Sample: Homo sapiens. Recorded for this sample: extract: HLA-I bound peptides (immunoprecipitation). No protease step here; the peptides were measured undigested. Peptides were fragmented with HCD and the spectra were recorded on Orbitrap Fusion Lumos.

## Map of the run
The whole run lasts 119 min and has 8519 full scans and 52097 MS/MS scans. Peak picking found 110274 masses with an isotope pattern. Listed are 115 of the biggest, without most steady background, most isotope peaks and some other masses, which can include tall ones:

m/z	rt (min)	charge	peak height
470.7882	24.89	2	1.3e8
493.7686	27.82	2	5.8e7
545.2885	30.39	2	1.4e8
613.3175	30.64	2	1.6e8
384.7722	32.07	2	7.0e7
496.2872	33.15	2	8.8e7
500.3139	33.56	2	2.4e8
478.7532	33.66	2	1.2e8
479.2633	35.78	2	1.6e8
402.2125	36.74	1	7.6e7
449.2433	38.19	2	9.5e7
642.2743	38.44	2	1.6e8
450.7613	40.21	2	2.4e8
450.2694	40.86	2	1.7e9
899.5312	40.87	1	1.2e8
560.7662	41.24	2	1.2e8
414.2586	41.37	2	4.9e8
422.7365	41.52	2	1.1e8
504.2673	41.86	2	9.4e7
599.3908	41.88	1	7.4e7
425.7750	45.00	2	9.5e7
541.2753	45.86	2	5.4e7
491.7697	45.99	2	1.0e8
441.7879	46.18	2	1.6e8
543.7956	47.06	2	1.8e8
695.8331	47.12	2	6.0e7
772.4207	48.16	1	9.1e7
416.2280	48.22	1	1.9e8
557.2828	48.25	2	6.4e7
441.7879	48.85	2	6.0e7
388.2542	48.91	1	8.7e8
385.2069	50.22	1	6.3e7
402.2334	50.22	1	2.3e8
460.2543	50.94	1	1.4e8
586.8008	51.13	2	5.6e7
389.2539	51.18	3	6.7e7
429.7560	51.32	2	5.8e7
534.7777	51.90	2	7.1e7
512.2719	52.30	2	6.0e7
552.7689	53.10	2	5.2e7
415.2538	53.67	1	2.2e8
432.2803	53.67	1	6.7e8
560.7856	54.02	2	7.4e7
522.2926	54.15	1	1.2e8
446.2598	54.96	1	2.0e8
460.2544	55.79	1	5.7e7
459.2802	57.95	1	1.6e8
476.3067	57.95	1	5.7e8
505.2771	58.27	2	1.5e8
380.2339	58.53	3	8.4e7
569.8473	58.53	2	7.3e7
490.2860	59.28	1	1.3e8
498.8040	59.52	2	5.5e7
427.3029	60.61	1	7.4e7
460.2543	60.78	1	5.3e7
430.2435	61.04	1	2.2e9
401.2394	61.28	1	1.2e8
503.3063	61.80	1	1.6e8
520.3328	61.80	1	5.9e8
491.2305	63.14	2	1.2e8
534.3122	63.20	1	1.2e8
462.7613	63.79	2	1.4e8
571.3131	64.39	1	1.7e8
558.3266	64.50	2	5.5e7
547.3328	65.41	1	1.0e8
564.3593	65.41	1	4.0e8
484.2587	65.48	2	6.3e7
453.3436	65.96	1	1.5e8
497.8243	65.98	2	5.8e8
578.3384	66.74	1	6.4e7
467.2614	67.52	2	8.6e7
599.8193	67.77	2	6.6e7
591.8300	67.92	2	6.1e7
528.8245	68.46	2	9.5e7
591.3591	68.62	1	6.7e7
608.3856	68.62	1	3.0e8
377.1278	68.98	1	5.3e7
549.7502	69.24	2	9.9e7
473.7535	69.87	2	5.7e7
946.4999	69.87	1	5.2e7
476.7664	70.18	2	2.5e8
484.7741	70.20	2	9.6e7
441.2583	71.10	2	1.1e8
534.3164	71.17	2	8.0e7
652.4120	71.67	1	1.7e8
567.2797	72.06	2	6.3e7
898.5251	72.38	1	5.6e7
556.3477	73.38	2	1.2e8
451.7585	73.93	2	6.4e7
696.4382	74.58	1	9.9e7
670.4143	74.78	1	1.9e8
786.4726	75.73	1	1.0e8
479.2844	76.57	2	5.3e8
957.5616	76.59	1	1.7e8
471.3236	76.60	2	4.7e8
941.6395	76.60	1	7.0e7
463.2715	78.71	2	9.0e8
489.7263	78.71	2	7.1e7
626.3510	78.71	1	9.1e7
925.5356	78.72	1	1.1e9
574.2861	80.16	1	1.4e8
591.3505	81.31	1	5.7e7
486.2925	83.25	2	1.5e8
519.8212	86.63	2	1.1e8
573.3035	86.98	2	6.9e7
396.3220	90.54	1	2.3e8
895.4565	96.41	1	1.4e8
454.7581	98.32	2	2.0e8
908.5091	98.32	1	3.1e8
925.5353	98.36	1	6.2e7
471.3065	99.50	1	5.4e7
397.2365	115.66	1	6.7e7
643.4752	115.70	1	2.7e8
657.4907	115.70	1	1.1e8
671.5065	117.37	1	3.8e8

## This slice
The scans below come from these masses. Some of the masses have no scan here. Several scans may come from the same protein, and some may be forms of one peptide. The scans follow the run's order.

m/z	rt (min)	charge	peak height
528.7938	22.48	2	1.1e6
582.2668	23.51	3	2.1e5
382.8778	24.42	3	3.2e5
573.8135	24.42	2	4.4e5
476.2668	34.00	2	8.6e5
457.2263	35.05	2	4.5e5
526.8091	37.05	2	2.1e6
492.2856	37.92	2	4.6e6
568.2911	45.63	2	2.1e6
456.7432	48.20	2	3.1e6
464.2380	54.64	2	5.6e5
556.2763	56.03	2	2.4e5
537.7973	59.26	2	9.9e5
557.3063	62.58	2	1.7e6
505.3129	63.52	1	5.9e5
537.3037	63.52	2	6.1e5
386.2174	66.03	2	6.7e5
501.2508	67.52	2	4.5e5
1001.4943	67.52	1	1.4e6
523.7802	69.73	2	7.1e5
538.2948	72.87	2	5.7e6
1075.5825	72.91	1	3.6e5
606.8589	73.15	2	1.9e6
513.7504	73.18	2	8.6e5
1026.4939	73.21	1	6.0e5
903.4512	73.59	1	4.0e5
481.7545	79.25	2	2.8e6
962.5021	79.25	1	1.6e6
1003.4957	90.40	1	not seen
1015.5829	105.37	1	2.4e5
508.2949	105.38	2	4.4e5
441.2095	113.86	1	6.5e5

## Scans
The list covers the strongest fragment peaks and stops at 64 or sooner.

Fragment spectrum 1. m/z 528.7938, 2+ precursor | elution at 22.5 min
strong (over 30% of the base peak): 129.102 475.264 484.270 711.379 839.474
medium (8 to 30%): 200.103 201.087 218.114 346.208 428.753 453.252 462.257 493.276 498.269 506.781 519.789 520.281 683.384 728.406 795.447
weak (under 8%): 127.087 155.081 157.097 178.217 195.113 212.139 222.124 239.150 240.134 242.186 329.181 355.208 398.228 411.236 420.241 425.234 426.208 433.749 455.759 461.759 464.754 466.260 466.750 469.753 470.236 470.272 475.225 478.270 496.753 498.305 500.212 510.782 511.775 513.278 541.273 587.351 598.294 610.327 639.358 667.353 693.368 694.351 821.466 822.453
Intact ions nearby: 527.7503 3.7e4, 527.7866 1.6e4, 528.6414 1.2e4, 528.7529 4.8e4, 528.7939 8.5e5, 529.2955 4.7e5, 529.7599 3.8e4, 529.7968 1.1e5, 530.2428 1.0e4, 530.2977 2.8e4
Possible identities:
1. TPRDAGLKQA (confidence 0.99)
Protein: Septin-9 (SEPTIN9, Q9UHD8)
Fragment annotation:
y2-H2O	200.103
y2-NH3	201.087
y2	218.114
internal-LK	242.186
y3-NH3	329.181
y3	346.208
b3	355.208
b8-H2O++	411.236
b8++	420.241
y9-NH3++	469.753
b4	470.236
b9-H2O++	475.264
y9++	478.270
b9++	484.270
a5	513.278
parent-H2O++	519.789
parent-NH3++	520.281
b5	541.273
y6	587.351
b6	598.294
internal-PRDAGL	610.327
a7	683.384
b7-H2O	693.368
b7-NH3	694.351
b7	711.379
b8-H2O	821.466
b8-NH3	822.453
b8	839.474

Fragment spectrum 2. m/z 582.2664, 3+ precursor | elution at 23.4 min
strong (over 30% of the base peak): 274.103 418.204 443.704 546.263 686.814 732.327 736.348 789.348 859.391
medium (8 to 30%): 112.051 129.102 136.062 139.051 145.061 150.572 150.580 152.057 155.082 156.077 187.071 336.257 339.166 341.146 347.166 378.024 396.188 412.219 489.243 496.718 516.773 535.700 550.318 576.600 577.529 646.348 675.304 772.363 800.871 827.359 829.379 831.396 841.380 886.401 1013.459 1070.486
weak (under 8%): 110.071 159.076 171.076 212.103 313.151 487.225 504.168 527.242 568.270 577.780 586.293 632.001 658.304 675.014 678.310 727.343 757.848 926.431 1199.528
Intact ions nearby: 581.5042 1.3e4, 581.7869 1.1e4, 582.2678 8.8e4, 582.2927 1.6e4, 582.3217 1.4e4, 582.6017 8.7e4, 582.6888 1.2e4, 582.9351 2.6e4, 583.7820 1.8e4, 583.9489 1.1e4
Possible identities: not identified

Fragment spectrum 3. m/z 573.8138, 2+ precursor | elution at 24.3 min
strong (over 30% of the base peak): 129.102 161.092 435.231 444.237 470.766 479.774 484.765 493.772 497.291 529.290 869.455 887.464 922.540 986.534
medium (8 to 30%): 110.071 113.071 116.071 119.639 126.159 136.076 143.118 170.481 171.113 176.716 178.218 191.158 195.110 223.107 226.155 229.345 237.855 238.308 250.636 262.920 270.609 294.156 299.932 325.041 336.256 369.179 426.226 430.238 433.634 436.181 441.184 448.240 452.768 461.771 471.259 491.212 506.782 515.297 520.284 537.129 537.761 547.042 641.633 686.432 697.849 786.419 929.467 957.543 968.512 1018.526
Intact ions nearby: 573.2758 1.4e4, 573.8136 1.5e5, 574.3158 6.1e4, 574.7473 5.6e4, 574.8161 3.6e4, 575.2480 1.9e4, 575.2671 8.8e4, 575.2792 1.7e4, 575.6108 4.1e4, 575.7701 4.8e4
Possible identities:
1. KPKVM[+15.9949]EGTVAA (confidence 0.99)
Protein: Tyrosine-protein kinase CSK (CSK, P41240)
Fragment annotation:
internal-VA-CO	143.118
y2	161.092
internal-VA	171.113
b2	226.155
b8-H2O++	435.231
b8++	444.237
b9-H2O++	484.765
b9++	493.772
b10-H2O++	520.284
b10++	529.290
b7	786.419
b8-H2O	869.455
b8	887.464
b9-CH4SO	922.540
b9	986.534
y10	1018.526

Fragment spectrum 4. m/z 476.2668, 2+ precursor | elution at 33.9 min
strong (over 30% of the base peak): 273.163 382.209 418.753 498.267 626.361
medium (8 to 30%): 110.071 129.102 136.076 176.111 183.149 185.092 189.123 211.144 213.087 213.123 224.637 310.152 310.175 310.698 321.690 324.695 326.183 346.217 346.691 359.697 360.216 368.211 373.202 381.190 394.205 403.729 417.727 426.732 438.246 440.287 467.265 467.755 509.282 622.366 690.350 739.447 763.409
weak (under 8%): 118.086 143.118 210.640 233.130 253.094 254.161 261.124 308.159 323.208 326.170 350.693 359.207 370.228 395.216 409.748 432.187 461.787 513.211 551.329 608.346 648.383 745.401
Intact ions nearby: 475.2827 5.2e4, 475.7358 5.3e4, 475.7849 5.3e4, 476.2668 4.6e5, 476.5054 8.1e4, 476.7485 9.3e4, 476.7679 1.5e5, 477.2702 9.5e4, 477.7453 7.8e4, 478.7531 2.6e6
Possible identities:
1. DPLKATHAV (confidence 0.99)
Protein: Ceramide transfer protein (CERT1, Q9Y5P4)
Fragment annotation:
imm H	110.071
y1	118.086
internal-PL-CO	183.149
a2	185.092
y2	189.123
internal-PL	211.144
b2	213.087
b3-H2O	308.159
internal-ATH	310.152
b3	326.170
y3	326.183
y7++	370.228
b7-H2O++	373.202
internal-ATHA	381.190
b7++	382.209
y8-H2O++	409.748
b8++	417.727
y8++	418.753
internal-KATH	438.246
parent-H2O++	467.265
parent-NH3++	467.755
y5	498.267
b6-H2O	608.346
internal-PLKATH	648.383
y7	739.447
b7-H2O	745.401
b7	763.409

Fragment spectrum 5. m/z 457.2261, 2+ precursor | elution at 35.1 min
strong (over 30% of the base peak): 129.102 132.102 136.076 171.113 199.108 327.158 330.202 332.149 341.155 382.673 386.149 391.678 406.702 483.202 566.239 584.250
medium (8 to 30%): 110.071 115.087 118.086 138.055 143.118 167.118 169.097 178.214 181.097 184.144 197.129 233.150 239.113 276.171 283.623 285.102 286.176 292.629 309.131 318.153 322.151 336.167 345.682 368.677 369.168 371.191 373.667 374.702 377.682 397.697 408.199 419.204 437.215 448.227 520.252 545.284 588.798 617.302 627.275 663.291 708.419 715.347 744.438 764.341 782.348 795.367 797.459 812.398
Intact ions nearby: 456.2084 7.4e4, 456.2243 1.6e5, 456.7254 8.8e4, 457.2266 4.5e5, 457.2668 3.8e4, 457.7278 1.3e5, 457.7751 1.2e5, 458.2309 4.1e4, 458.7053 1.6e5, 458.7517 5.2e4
Possible identities:
1. TPTHM[+15.9949]PTI (confidence 0.98)
Protein: Ubiquitin carboxyl-terminal hydrolase 36 (USP36, Q9P275)
Fragment annotation:
imm H	110.071
y1	132.102
a2	171.113
b2-H2O	181.097
b2	199.108
y2	233.150
internal-TH	239.113
b5-H2O++	283.623
internal-HM[+15.9949]	285.102
b5++	292.629
y3	330.202
b6-H2O++	332.149
internal-PTH	336.167
b6++	341.155
y7-CH4SO++	374.702
b7-H2O++	382.673
internal-THM[+15.9949]	386.149
b7++	391.678
y7-H2O++	397.697
y7++	406.702
b4-H2O	419.204
b4	437.215
internal-PTHM[+15.9949]	483.202
b5-CH4SO	520.252
b5-H2O	566.239
b5	584.250
b6-CH4SO	617.302
b6-H2O	663.291
y6	715.347
b7-H2O	764.341
b7	782.348
y7	812.398

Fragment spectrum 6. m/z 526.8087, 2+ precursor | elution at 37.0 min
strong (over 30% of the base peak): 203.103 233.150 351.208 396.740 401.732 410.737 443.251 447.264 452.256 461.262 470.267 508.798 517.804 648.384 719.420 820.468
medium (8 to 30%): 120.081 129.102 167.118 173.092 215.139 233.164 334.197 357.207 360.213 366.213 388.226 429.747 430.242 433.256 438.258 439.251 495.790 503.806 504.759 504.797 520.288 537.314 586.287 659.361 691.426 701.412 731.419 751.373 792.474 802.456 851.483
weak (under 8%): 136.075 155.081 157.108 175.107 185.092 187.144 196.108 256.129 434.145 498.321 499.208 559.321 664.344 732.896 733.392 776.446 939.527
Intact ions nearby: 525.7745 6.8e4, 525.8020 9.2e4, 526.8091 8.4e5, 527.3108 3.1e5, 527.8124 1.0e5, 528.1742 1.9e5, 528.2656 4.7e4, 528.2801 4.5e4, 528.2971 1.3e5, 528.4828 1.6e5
Possible identities:
1. RYLSKATTL (confidence 0.99)
Protein: Cell division cycle protein 16 homolog (CDC16, Q13042)
Fragment annotation:
imm Y	136.075
internal-AT-H2O	155.081
internal-AT	173.092
internal-TT-CO	175.107
internal-TT-H2O	185.092
internal-TT	203.103
y2-H2O	215.139
y2	233.150
y3	334.197
b6-H2O++	351.208
b6++	360.213
b7-H2O++	401.732
b7++	410.737
b3	433.256
b8-H2O++	452.256
b8++	461.262
parent-H2O++	517.804
b4	520.288
b5	648.384
a6	691.426
b6-H2O	701.412
b6	719.420
a7	792.474
b7-H2O	802.456
b7	820.468

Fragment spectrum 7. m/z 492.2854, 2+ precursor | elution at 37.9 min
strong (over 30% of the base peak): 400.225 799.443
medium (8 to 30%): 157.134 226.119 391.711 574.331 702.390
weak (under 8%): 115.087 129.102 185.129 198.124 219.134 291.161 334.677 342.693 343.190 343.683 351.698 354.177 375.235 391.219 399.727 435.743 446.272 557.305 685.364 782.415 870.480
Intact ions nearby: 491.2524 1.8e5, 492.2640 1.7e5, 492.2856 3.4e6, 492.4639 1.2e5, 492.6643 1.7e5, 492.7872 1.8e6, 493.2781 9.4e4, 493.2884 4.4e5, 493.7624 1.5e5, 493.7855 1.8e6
Possible identities:
1. LAPQQARSL (confidence 0.99)
Protein: Prothrombin (F2, P00734)
Fragment annotation:
a2	157.134
b2	185.129
internal-PQ-CO	198.124
y2	219.134
internal-PQ	226.119
y6-H2O++	342.693
y6++	351.698
internal-PQQ	354.177
y3	375.235
y7-H2O++	391.219
y7-NH3++	391.711
y7++	400.225
y8++	435.743
y4	446.272
y5-NH3	557.305
y5	574.331
y6-NH3	685.364
y6	702.390
y7-NH3	782.415
y7	799.443
y8	870.480

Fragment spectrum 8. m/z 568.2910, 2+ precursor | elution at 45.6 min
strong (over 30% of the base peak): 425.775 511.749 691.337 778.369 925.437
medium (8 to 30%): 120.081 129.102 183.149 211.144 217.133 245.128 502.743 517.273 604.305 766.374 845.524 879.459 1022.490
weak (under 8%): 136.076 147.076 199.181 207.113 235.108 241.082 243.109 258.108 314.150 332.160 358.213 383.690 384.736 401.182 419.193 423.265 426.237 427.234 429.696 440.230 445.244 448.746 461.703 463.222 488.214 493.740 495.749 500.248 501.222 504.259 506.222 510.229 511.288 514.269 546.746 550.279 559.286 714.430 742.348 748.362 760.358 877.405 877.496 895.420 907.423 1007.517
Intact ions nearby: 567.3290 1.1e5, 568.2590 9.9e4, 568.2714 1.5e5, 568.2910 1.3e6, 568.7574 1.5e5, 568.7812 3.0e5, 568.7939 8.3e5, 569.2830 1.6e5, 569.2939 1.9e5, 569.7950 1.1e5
Possible identities:
1. LPFSSSPSRSA (confidence 0.99)
Protein: Sorbin and SH3 domain-containing protein 1 (SORBS1, Q9BX66)
Fragment annotation:
imm F	120.081
a2	183.149
internal-FS-CO	207.113
b2	211.144
internal-PF-CO	217.133
internal-FS	235.108
internal-PF	245.128
internal-PFS-H2O	314.150
internal-PFS	332.160
b3	358.213
internal-PFSS	419.193
b4-H2O	427.234
b4	445.244
y9++	463.222
y5-NH3	500.248
y10-H2O++	502.743
internal-PFSSS	506.222
y10++	511.749
b5-H2O	514.269
y5	517.273
parent-H2O++	559.286
y6	604.305
y7	691.337
y8-H2O	760.358
y8	778.369
y9-H2O	907.423
y9	925.437
y10	1022.490

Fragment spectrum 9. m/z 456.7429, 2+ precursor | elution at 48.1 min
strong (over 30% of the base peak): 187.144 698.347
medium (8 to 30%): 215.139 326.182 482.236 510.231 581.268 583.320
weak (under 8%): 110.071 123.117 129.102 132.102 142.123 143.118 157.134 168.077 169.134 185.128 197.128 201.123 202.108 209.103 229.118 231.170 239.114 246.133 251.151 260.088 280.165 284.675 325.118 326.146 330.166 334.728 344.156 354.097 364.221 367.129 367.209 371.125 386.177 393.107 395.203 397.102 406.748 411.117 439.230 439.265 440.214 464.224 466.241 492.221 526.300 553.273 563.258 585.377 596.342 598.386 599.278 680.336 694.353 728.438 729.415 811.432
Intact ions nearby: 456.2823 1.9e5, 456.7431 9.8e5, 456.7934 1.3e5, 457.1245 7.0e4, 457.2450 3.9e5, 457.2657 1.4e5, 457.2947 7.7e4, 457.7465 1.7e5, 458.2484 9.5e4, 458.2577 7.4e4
Possible identities:
1. TLDGSLHAV (confidence 0.99)
Protein: Serine/threonine-protein kinase/endoribonuclease IRE1 (ERN1, O75460)
Fragment annotation:
imm H	110.071
a2	187.144
b2-H2O	197.128
internal-SL	201.123
internal-HA	209.103
b2	215.139
internal-LD	229.118
internal-LH	251.151
internal-DGS	260.088
y3	326.182
b3	330.166
internal-GSLH	395.203
y4	439.265
y5	526.300
y6	583.320
y7-H2O	680.336
y7	698.347
y8	811.432

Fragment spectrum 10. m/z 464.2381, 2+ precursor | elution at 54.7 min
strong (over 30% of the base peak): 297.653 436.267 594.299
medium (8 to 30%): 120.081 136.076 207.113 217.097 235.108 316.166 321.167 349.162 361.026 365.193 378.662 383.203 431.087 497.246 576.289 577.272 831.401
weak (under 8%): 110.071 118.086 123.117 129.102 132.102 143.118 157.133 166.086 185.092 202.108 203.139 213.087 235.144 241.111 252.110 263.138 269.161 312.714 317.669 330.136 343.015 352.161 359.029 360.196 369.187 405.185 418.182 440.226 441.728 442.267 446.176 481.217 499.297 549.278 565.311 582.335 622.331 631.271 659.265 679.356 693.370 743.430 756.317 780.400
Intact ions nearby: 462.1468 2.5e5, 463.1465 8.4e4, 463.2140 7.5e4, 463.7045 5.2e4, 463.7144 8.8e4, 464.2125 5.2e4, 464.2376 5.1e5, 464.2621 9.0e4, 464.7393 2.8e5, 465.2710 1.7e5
Possible identities:
1. FSVPGGHNL (confidence 0.99)
Protein: Guanylate-binding protein 4 (GBP4, Q96PP9)
Fragment annotation:
imm H	110.071
imm F	120.081
y1	132.102
a2	207.113
b2-H2O	217.097
b2	235.108
internal-HN	252.110
y6++	297.653
b3-H2O	316.166
internal-PGGH	349.162
y3-H2O	365.193
y3	383.203
y4	440.226
y5	497.246
y6-NH3	577.272
y6	594.299
y7	693.370
y8	780.400

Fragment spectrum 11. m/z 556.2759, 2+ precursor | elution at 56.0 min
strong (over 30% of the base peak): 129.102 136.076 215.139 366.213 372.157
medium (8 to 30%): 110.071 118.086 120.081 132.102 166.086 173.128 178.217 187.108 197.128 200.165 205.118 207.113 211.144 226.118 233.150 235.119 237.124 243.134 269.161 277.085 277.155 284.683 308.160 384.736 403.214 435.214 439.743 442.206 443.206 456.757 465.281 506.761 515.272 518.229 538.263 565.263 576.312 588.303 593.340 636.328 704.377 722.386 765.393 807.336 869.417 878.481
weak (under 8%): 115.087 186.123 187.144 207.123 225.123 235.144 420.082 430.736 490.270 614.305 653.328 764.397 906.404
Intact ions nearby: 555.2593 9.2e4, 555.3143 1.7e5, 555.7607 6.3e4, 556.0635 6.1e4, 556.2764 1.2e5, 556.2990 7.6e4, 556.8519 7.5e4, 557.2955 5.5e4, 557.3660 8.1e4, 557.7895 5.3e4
Possible identities:
1. ELM[+15.9949]EQVPHI (confidence 0.99)
Protein: Serine/threonine-protein phosphatase 4 regulatory subunit 1 (PPP4R1, Q8TF05)
Fragment annotation:
imm H	110.071
y1	132.102
a2	215.139
b2-H2O	225.123
b2	243.134
y2	269.161
y3	366.213
b3-H2O	372.157
y7-CH4SO++	403.214
y7++	435.214
y4	465.281
internal-LM[+15.9949]EQ	518.229
y5-NH3	576.312
y5	593.340
y6-H2O	704.377
y6	722.386
y7	869.417

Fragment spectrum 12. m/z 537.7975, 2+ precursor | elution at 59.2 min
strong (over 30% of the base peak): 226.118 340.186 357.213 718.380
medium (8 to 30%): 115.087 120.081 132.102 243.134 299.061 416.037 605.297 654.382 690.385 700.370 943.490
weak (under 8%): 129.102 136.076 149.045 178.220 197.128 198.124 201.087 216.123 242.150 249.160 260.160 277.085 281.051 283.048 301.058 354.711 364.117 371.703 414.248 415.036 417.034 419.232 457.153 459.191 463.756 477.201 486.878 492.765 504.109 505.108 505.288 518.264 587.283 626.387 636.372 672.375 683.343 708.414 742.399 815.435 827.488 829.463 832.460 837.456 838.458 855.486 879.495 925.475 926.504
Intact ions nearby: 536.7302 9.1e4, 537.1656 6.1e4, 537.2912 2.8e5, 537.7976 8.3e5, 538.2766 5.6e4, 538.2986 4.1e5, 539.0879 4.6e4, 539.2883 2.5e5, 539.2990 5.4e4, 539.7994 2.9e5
Possible identities:
1. KIM[+15.9949]ESLPQI (confidence 0.99)
Protein: Nesprin-2 (SYNE2, Q8WXH0)
Fragment annotation:
y1	132.102
internal-PQ-CO	198.124
internal-PQ	226.118
y2-H2O	242.150
y2-NH3	243.134
y2	260.160
internal-M[+15.9949]E	277.085
y3-NH3	340.186
y3	357.213
internal-M[+15.9949]ES	364.117
internal-IM[+15.9949]ES	477.201
b4	518.264
b5-H2O	587.283
b5	605.297
b6-CH4SO	654.382
a6	690.385
b6-H2O	700.370
b6	718.380
b7	815.435
b8-CH4SO	879.495
b8-H2O	925.475
b8	943.490

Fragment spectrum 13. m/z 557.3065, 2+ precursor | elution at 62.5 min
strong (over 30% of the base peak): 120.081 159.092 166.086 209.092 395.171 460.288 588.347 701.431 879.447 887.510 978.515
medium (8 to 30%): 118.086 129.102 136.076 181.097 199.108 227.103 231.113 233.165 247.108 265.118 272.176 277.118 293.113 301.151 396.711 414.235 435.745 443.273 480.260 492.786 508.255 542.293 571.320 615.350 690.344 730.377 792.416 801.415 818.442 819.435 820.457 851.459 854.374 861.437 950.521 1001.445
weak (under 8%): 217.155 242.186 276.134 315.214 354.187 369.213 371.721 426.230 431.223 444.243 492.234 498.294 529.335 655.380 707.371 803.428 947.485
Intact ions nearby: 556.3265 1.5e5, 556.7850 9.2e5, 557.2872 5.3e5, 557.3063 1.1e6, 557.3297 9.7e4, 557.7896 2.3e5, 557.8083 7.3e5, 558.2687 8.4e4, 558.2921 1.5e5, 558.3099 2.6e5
Possible identities:
1. EPWLQRSVV (confidence 0.99)
Protein: Prolyl 4-hydroxylase subunit alpha-3 (P4HA3, Q7Z4N8)
Fragment annotation:
y1	118.086
imm W	159.092
a2	199.108
b2-H2O	209.092
y2	217.155
b2	227.103
b3-H2O	395.171
b6-H2O++	396.711
y7-NH3++	435.745
y4	460.288
y8++	492.786
b4-H2O	508.255
y5-NH3	571.320
y5	588.347
y6	701.431
b6-H2O	792.416
b7-H2O	879.447
y7	887.510
b8-H2O	978.515

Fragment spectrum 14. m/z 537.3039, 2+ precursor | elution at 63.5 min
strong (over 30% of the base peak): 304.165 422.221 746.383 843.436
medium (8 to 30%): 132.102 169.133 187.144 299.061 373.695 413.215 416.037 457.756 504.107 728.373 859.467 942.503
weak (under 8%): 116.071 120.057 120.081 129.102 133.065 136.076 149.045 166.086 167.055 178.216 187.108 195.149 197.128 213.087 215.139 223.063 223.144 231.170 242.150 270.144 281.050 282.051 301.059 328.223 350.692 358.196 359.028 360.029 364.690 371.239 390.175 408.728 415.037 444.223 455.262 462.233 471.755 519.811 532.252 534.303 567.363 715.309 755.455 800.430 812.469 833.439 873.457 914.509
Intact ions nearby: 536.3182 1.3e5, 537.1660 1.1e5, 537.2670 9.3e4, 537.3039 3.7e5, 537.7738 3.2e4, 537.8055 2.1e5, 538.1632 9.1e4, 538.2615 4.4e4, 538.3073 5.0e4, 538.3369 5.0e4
Possible identities:
1. TIRYPDPVI (confidence 0.99)
Protein: Small ribosomal subunit protein eS4, Y isoform 1 (RPS4Y1, P22090)
Fragment annotation:
y1	132.102
imm Y	136.076
a2	187.144
b2-H2O	197.128
internal-PD	213.087
b2	215.139
y2	231.170
y3	328.223
b6-H2O++	364.690
b3	371.239
b6++	373.695
b7-H2O++	413.215
b7++	422.221
b8++	471.755
internal-RYPD	532.252
b4	534.303
b6-H2O	728.373
b6	746.383
b7	843.436
y7	859.467
a8	914.509
b8	942.503

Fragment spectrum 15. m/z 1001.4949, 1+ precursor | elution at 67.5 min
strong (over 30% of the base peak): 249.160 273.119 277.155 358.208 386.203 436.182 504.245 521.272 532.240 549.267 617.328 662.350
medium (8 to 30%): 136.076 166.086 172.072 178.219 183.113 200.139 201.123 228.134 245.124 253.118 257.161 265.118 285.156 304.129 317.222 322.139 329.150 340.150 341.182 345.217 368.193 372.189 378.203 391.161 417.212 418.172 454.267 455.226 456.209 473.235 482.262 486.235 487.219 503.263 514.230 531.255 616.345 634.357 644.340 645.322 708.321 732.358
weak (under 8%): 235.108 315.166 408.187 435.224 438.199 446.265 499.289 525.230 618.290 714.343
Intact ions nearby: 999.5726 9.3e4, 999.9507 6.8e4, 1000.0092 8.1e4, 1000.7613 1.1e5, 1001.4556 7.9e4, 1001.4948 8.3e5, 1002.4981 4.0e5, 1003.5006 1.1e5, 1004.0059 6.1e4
Possible identities:
1. IYTGNISSF (confidence 0.99)
Protein: Gamma-glutamyl hydrolase (GGH, Q92820)
Fragment annotation:
imm Y	136.076
y1	166.086
y2-H2O	235.108
a2	249.160
y2	253.118
internal-TGN	273.119
b2	277.155
internal-GNI	285.156
internal-NIS	315.166
y3-H2O	322.139
y3	340.150
internal-GNIS	372.189
b3	378.203
internal-TGNI	386.203
b4-H2O	417.212
b4	435.224
internal-YTGN	436.182
a5	521.272
b5-H2O	531.255
b5-NH3	532.240
b5	549.267
a6	634.357
b6-H2O	644.340
b6-NH3	645.322
b6	662.350
y7-NH3	708.321
b7-NH3	732.358

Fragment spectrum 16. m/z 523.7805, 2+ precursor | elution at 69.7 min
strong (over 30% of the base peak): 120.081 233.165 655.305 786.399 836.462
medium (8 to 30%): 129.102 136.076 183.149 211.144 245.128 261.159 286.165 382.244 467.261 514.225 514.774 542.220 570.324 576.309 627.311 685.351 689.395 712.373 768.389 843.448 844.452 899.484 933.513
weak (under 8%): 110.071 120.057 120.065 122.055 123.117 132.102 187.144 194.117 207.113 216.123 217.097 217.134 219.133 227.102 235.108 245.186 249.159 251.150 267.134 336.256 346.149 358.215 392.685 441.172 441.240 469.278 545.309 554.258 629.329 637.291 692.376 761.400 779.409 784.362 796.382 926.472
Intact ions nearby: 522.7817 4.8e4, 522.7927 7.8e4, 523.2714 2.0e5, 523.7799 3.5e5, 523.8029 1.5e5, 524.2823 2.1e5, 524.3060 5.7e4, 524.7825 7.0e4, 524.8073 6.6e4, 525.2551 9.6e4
Possible identities:
1. FLTDTSHLL (confidence 0.99)
Protein: Nesprin-2 (SYNE2, Q8WXH0)
Fragment annotation:
imm H	110.071
imm F	120.081
y1	132.102
a2	233.165
y2	245.186
internal-HL	251.150
b2	261.159
y3	382.244
b7-H2O++	392.685
internal-DTSH	441.172
y8-H2O++	441.240
y4	469.278
parent-H2O++	514.774
y5	570.324
y6	685.351
y7-H2O	768.389
b7-H2O	784.362
y7	786.399
y8	899.484

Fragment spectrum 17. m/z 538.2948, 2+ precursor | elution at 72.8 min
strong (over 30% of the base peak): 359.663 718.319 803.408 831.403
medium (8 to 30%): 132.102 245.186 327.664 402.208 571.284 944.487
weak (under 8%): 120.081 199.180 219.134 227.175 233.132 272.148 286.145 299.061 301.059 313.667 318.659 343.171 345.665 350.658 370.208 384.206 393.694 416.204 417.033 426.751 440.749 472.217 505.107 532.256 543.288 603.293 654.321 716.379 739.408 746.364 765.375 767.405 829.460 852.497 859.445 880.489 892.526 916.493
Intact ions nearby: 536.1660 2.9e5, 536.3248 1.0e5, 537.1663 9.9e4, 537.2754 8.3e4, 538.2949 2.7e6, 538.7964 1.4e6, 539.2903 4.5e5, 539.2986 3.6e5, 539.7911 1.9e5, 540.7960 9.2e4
Possible identities:
1. DAREVM[+15.9949]ILI (confidence 0.99)
Protein: Glucosamine-6-phosphate deaminase 1 (GNPDA1, P46926) (or a close relative)
Fragment annotation:
y1	132.102
y2-H2O	227.175
y2	245.186
b5++	286.145
b3	343.171
b6-H2O++	350.658
b6++	359.663
b7++	416.204
b4	472.217
internal-REVM[+15.9949]	532.256
a5	543.288
b5	571.284
b6-CH4SO	654.321
b6	718.319
b7-CH4SO	767.405
a7	803.408
b7	831.403
b8-CH4SO	880.489
a8	916.493
b8	944.487

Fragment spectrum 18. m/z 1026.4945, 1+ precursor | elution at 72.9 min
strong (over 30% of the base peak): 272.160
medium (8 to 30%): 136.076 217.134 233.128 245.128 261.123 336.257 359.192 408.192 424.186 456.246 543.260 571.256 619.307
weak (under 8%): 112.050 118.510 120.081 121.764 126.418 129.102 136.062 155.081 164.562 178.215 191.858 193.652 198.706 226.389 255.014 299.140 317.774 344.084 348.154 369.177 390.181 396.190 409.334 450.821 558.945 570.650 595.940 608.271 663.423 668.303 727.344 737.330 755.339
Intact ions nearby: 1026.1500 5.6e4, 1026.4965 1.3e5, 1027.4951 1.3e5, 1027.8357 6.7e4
Possible identities:
1. FPYYPSPGV (confidence 0.99)
Protein: Heterochromatin protein 1-binding protein 3 (HP1BP3, Q5SSJ5)
Fragment annotation:
imm F	120.081
imm Y	136.076
internal-PG	155.081
a2	217.134
internal-PY-CO	233.128
b2	245.128
internal-PY	261.123
y3	272.160
internal-YPS	348.154
y4	359.192
b3	408.192
internal-PYY	424.186
y5	456.246
a4	543.260
b4	571.256
internal-PYYPS	608.271
y6	619.307
b5	668.303
a6	727.344
b6-H2O	737.330
b6	755.339

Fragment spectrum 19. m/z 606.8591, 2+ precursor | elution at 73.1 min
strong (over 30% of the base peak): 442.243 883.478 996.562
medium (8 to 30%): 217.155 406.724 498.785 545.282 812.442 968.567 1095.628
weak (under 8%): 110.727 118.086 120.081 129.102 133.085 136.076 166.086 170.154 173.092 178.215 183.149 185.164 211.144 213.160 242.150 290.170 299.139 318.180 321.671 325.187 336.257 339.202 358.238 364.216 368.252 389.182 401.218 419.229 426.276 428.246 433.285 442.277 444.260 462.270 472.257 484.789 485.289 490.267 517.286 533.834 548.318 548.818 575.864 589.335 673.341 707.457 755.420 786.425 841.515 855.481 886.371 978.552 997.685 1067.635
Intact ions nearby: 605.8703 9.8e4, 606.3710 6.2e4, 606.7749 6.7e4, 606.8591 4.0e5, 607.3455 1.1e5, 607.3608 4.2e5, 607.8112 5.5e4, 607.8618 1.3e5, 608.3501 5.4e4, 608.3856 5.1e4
Possible identities:
1. RPYQPLGALVV (confidence 0.99)
Protein: Cytosolic Fe-S cluster assembly factor NUBP2 (NUBP2, Q9Y5Y2)
Fragment annotation:
y1	118.086
imm Y	136.076
internal-PL-CO	183.149
internal-LV-CO	185.164
internal-PL	211.144
internal-LV	213.160
y2	217.155
internal-LGA	242.150
b5++	321.671
internal-QPL	339.202
internal-PYQ	389.182
b7++	406.724
b8++	442.243
b9-NH3++	490.267
b9++	498.785
a4	517.286
b4	545.282
b10++	548.318
b10++ isotope	548.818
b6	755.420
b7	812.442
a8	855.481
b8	883.478
a9	968.567
b9-H2O	978.552
b9	996.562
a10	1067.635
b10	1095.628

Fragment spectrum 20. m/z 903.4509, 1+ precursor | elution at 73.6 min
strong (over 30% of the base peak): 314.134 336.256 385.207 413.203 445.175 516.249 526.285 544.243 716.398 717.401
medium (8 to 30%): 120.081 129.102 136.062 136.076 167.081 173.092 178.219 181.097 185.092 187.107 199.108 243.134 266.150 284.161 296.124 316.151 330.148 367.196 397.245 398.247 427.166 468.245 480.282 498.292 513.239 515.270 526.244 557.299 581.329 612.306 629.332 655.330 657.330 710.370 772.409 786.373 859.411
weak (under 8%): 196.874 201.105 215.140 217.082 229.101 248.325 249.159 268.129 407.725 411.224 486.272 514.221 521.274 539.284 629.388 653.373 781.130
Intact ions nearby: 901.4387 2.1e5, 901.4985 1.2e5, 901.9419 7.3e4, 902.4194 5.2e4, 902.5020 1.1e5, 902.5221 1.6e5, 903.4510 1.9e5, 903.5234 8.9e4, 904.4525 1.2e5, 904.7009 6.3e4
Possible identities:
1. MPTDVLEV (confidence 0.95)
2. PTDVMLLD (confidence 0.05)
Different peptides fit this precursor.
Protein: Eukaryotic initiation factor 4A-II (EIF4A2, Q14240)
Fragment annotation (best match):
a2	201.105
b2	229.101
internal-PTD-H2O	296.124
internal-PTD	314.134
internal-TDV	316.151
b3	330.148
internal-PTDV	413.203
b4-H2O	427.166
b4	445.175
a5	516.249
internal-PTDVL	526.285
b5	544.243
a6	629.332
internal-PTDVLE	655.330
b6	657.330
y7	772.409
b7	786.373

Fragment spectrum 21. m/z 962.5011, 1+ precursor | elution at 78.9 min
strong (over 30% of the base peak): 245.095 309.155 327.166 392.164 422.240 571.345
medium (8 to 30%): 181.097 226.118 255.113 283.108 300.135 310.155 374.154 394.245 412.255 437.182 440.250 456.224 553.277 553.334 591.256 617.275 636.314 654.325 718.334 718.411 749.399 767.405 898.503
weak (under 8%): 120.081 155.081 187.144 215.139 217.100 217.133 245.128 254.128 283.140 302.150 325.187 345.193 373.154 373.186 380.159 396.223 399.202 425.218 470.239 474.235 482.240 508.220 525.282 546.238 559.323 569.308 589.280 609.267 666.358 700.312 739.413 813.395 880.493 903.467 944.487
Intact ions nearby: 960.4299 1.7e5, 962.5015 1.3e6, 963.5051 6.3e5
Possible identities:
1. M[+15.9949]PFPGATII (confidence 0.99)
Protein: Prospero homeobox protein 1 (PROX1, Q92786)
Fragment annotation:
imm F	120.081
b2-CH4SO	181.097
a2	217.100
internal-PGA	226.118
b2	245.095
internal-FPG	302.150
internal-PGAT	327.166
internal-FPGA	373.186
b3	392.164
internal-PFPG	399.202
b4-CH4SO	425.218
internal-PGATI	440.250
internal-PFPGA	470.239
b5-CH4SO	482.240
b5	546.238
b6-CH4SO	553.277
y6-H2O	553.334
y6	571.345
a6	589.280
b6	617.275
b7-CH4SO	654.325
b7-H2O	700.312
y7	718.411
b8-CH4SO	767.405
b8-H2O	813.395
parent-CH4SO	898.503
parent-H2O	944.487

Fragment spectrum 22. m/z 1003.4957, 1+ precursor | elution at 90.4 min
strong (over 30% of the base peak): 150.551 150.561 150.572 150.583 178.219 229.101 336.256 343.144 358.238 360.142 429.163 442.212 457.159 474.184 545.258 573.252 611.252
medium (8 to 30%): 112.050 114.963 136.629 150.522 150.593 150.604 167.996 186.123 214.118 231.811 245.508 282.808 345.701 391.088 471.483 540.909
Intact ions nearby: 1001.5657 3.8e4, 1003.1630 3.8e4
Possible identities:
1. MPMNVADLI (confidence 0.95)
Protein: Eukaryotic initiation factor 4A-II (EIF4A2, Q14240) (or a close relative)
Fragment annotation:
b2	229.101
b3	360.142
b4-NH3	457.159
b4	474.184
a5	545.258
b5	573.252

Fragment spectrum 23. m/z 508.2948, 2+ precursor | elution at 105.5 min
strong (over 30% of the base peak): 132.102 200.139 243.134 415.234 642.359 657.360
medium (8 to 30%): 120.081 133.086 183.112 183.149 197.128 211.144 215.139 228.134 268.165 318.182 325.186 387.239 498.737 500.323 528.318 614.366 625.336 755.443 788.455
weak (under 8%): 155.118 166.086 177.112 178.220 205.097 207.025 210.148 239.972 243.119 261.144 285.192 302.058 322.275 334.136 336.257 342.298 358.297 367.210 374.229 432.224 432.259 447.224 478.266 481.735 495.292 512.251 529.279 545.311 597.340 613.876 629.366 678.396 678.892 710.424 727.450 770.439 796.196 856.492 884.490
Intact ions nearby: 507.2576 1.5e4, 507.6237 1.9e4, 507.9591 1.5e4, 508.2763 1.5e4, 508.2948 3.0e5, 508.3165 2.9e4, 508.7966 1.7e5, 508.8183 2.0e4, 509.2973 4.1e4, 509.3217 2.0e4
Possible identities:
1. NLPIGFLEL (confidence 0.99)
Protein: Integrator complex subunit 15 (INTS15, Q96N11)
Fragment annotation:
imm F	120.081
y1	132.102
internal-LP-CO	183.149
a2	200.139
internal-GF	205.097
internal-LP	211.144
b2	228.134
y2-H2O	243.134
y2	261.144
internal-PIG	268.165
internal-IGF	318.182
b3	325.186
y3	374.229
internal-PIGF	415.234
internal-GFLE	447.224
b5-NH3	478.266
b5	495.292
internal-PIGFL	528.318
a6	614.366
b6-NH3	625.336
b6	642.359
internal-PIGFLE	657.360
a7	727.450
b7	755.443
y7-H2O	770.439
y7	788.455
a8	856.492
b8	884.490

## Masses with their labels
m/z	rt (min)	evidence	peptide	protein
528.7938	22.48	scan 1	TPRDAGLKQA	SEPTIN9
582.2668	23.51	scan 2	not assigned	-
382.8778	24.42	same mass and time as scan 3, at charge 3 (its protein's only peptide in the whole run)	KPKVM[+15.9949]EGTVAA	CSK (rests on one peptide)
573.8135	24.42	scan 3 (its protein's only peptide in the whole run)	KPKVM[+15.9949]EGTVAA	CSK (rests on one peptide)
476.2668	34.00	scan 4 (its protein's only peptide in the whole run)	DPLKATHAV	CERT1 (rests on one peptide)
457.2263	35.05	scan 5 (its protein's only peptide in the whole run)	TPTHM[+15.9949]PTI	USP36 (rests on one peptide)
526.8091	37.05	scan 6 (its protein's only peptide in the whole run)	RYLSKATTL	CDC16 (rests on one peptide)
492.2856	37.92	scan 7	LAPQQARSL	F2
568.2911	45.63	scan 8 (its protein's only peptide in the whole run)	LPFSSSPSRSA	SORBS1 (rests on one peptide)
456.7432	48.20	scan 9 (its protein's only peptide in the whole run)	TLDGSLHAV	ERN1 (rests on one peptide)
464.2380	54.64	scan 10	FSVPGGHNL	GBP4
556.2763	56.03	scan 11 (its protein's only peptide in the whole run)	ELM[+15.9949]EQVPHI	PPP4R1 (rests on one peptide)
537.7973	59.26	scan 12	KIM[+15.9949]ESLPQI	SYNE2
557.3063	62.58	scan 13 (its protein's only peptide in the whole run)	EPWLQRSVV	P4HA3 (rests on one peptide)
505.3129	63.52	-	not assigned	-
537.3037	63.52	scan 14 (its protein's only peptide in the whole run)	TIRYPDPVI	RPS4Y1 (rests on one peptide)
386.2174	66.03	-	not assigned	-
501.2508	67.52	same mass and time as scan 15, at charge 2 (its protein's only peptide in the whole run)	IYTGNISSF	GGH (rests on one peptide)
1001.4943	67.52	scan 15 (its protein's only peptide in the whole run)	IYTGNISSF	GGH (rests on one peptide)
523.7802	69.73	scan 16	FLTDTSHLL	SYNE2
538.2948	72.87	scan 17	DAREVM[+15.9949]ILI	GNPDA1 (or a close relative)
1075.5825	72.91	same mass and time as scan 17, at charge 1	DAREVM[+15.9949]ILI	GNPDA1 (or a close relative)
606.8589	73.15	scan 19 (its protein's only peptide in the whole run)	RPYQPLGALVV	NUBP2 (rests on one peptide)
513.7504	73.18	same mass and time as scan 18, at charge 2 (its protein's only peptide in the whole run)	FPYYPSPGV	HP1BP3 (rests on one peptide)
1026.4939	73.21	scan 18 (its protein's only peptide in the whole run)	FPYYPSPGV	HP1BP3 (rests on one peptide)
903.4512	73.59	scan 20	MPTDVLEV	EIF4A2
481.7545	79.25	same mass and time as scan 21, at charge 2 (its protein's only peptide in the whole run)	M[+15.9949]PFPGATII	PROX1 (rests on one peptide)
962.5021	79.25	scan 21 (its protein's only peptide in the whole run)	M[+15.9949]PFPGATII	PROX1 (rests on one peptide)
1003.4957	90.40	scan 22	MPMNVADLI	EIF4A2 (or a close relative)
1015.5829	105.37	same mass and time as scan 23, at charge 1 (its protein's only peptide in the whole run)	NLPIGFLEL	INTS15 (rests on one peptide)
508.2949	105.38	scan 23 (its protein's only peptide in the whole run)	NLPIGFLEL	INTS15 (rests on one peptide)
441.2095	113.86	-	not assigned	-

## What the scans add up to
- Scans 12 and 16: 2 peptides of Nesprin-2 (SYNE2, Q8WXH0). These scans cover residues 3877-3885 and 5715-5723 of its 6885 residues.
- Scans 20 and 22: 2 peptides of Eukaryotic initiation factor 4A-II (EIF4A2, Q14240). These scans cover residues 217-224 and 399-407 of its 407 residues. 1 of the peptides could also come from a close relative.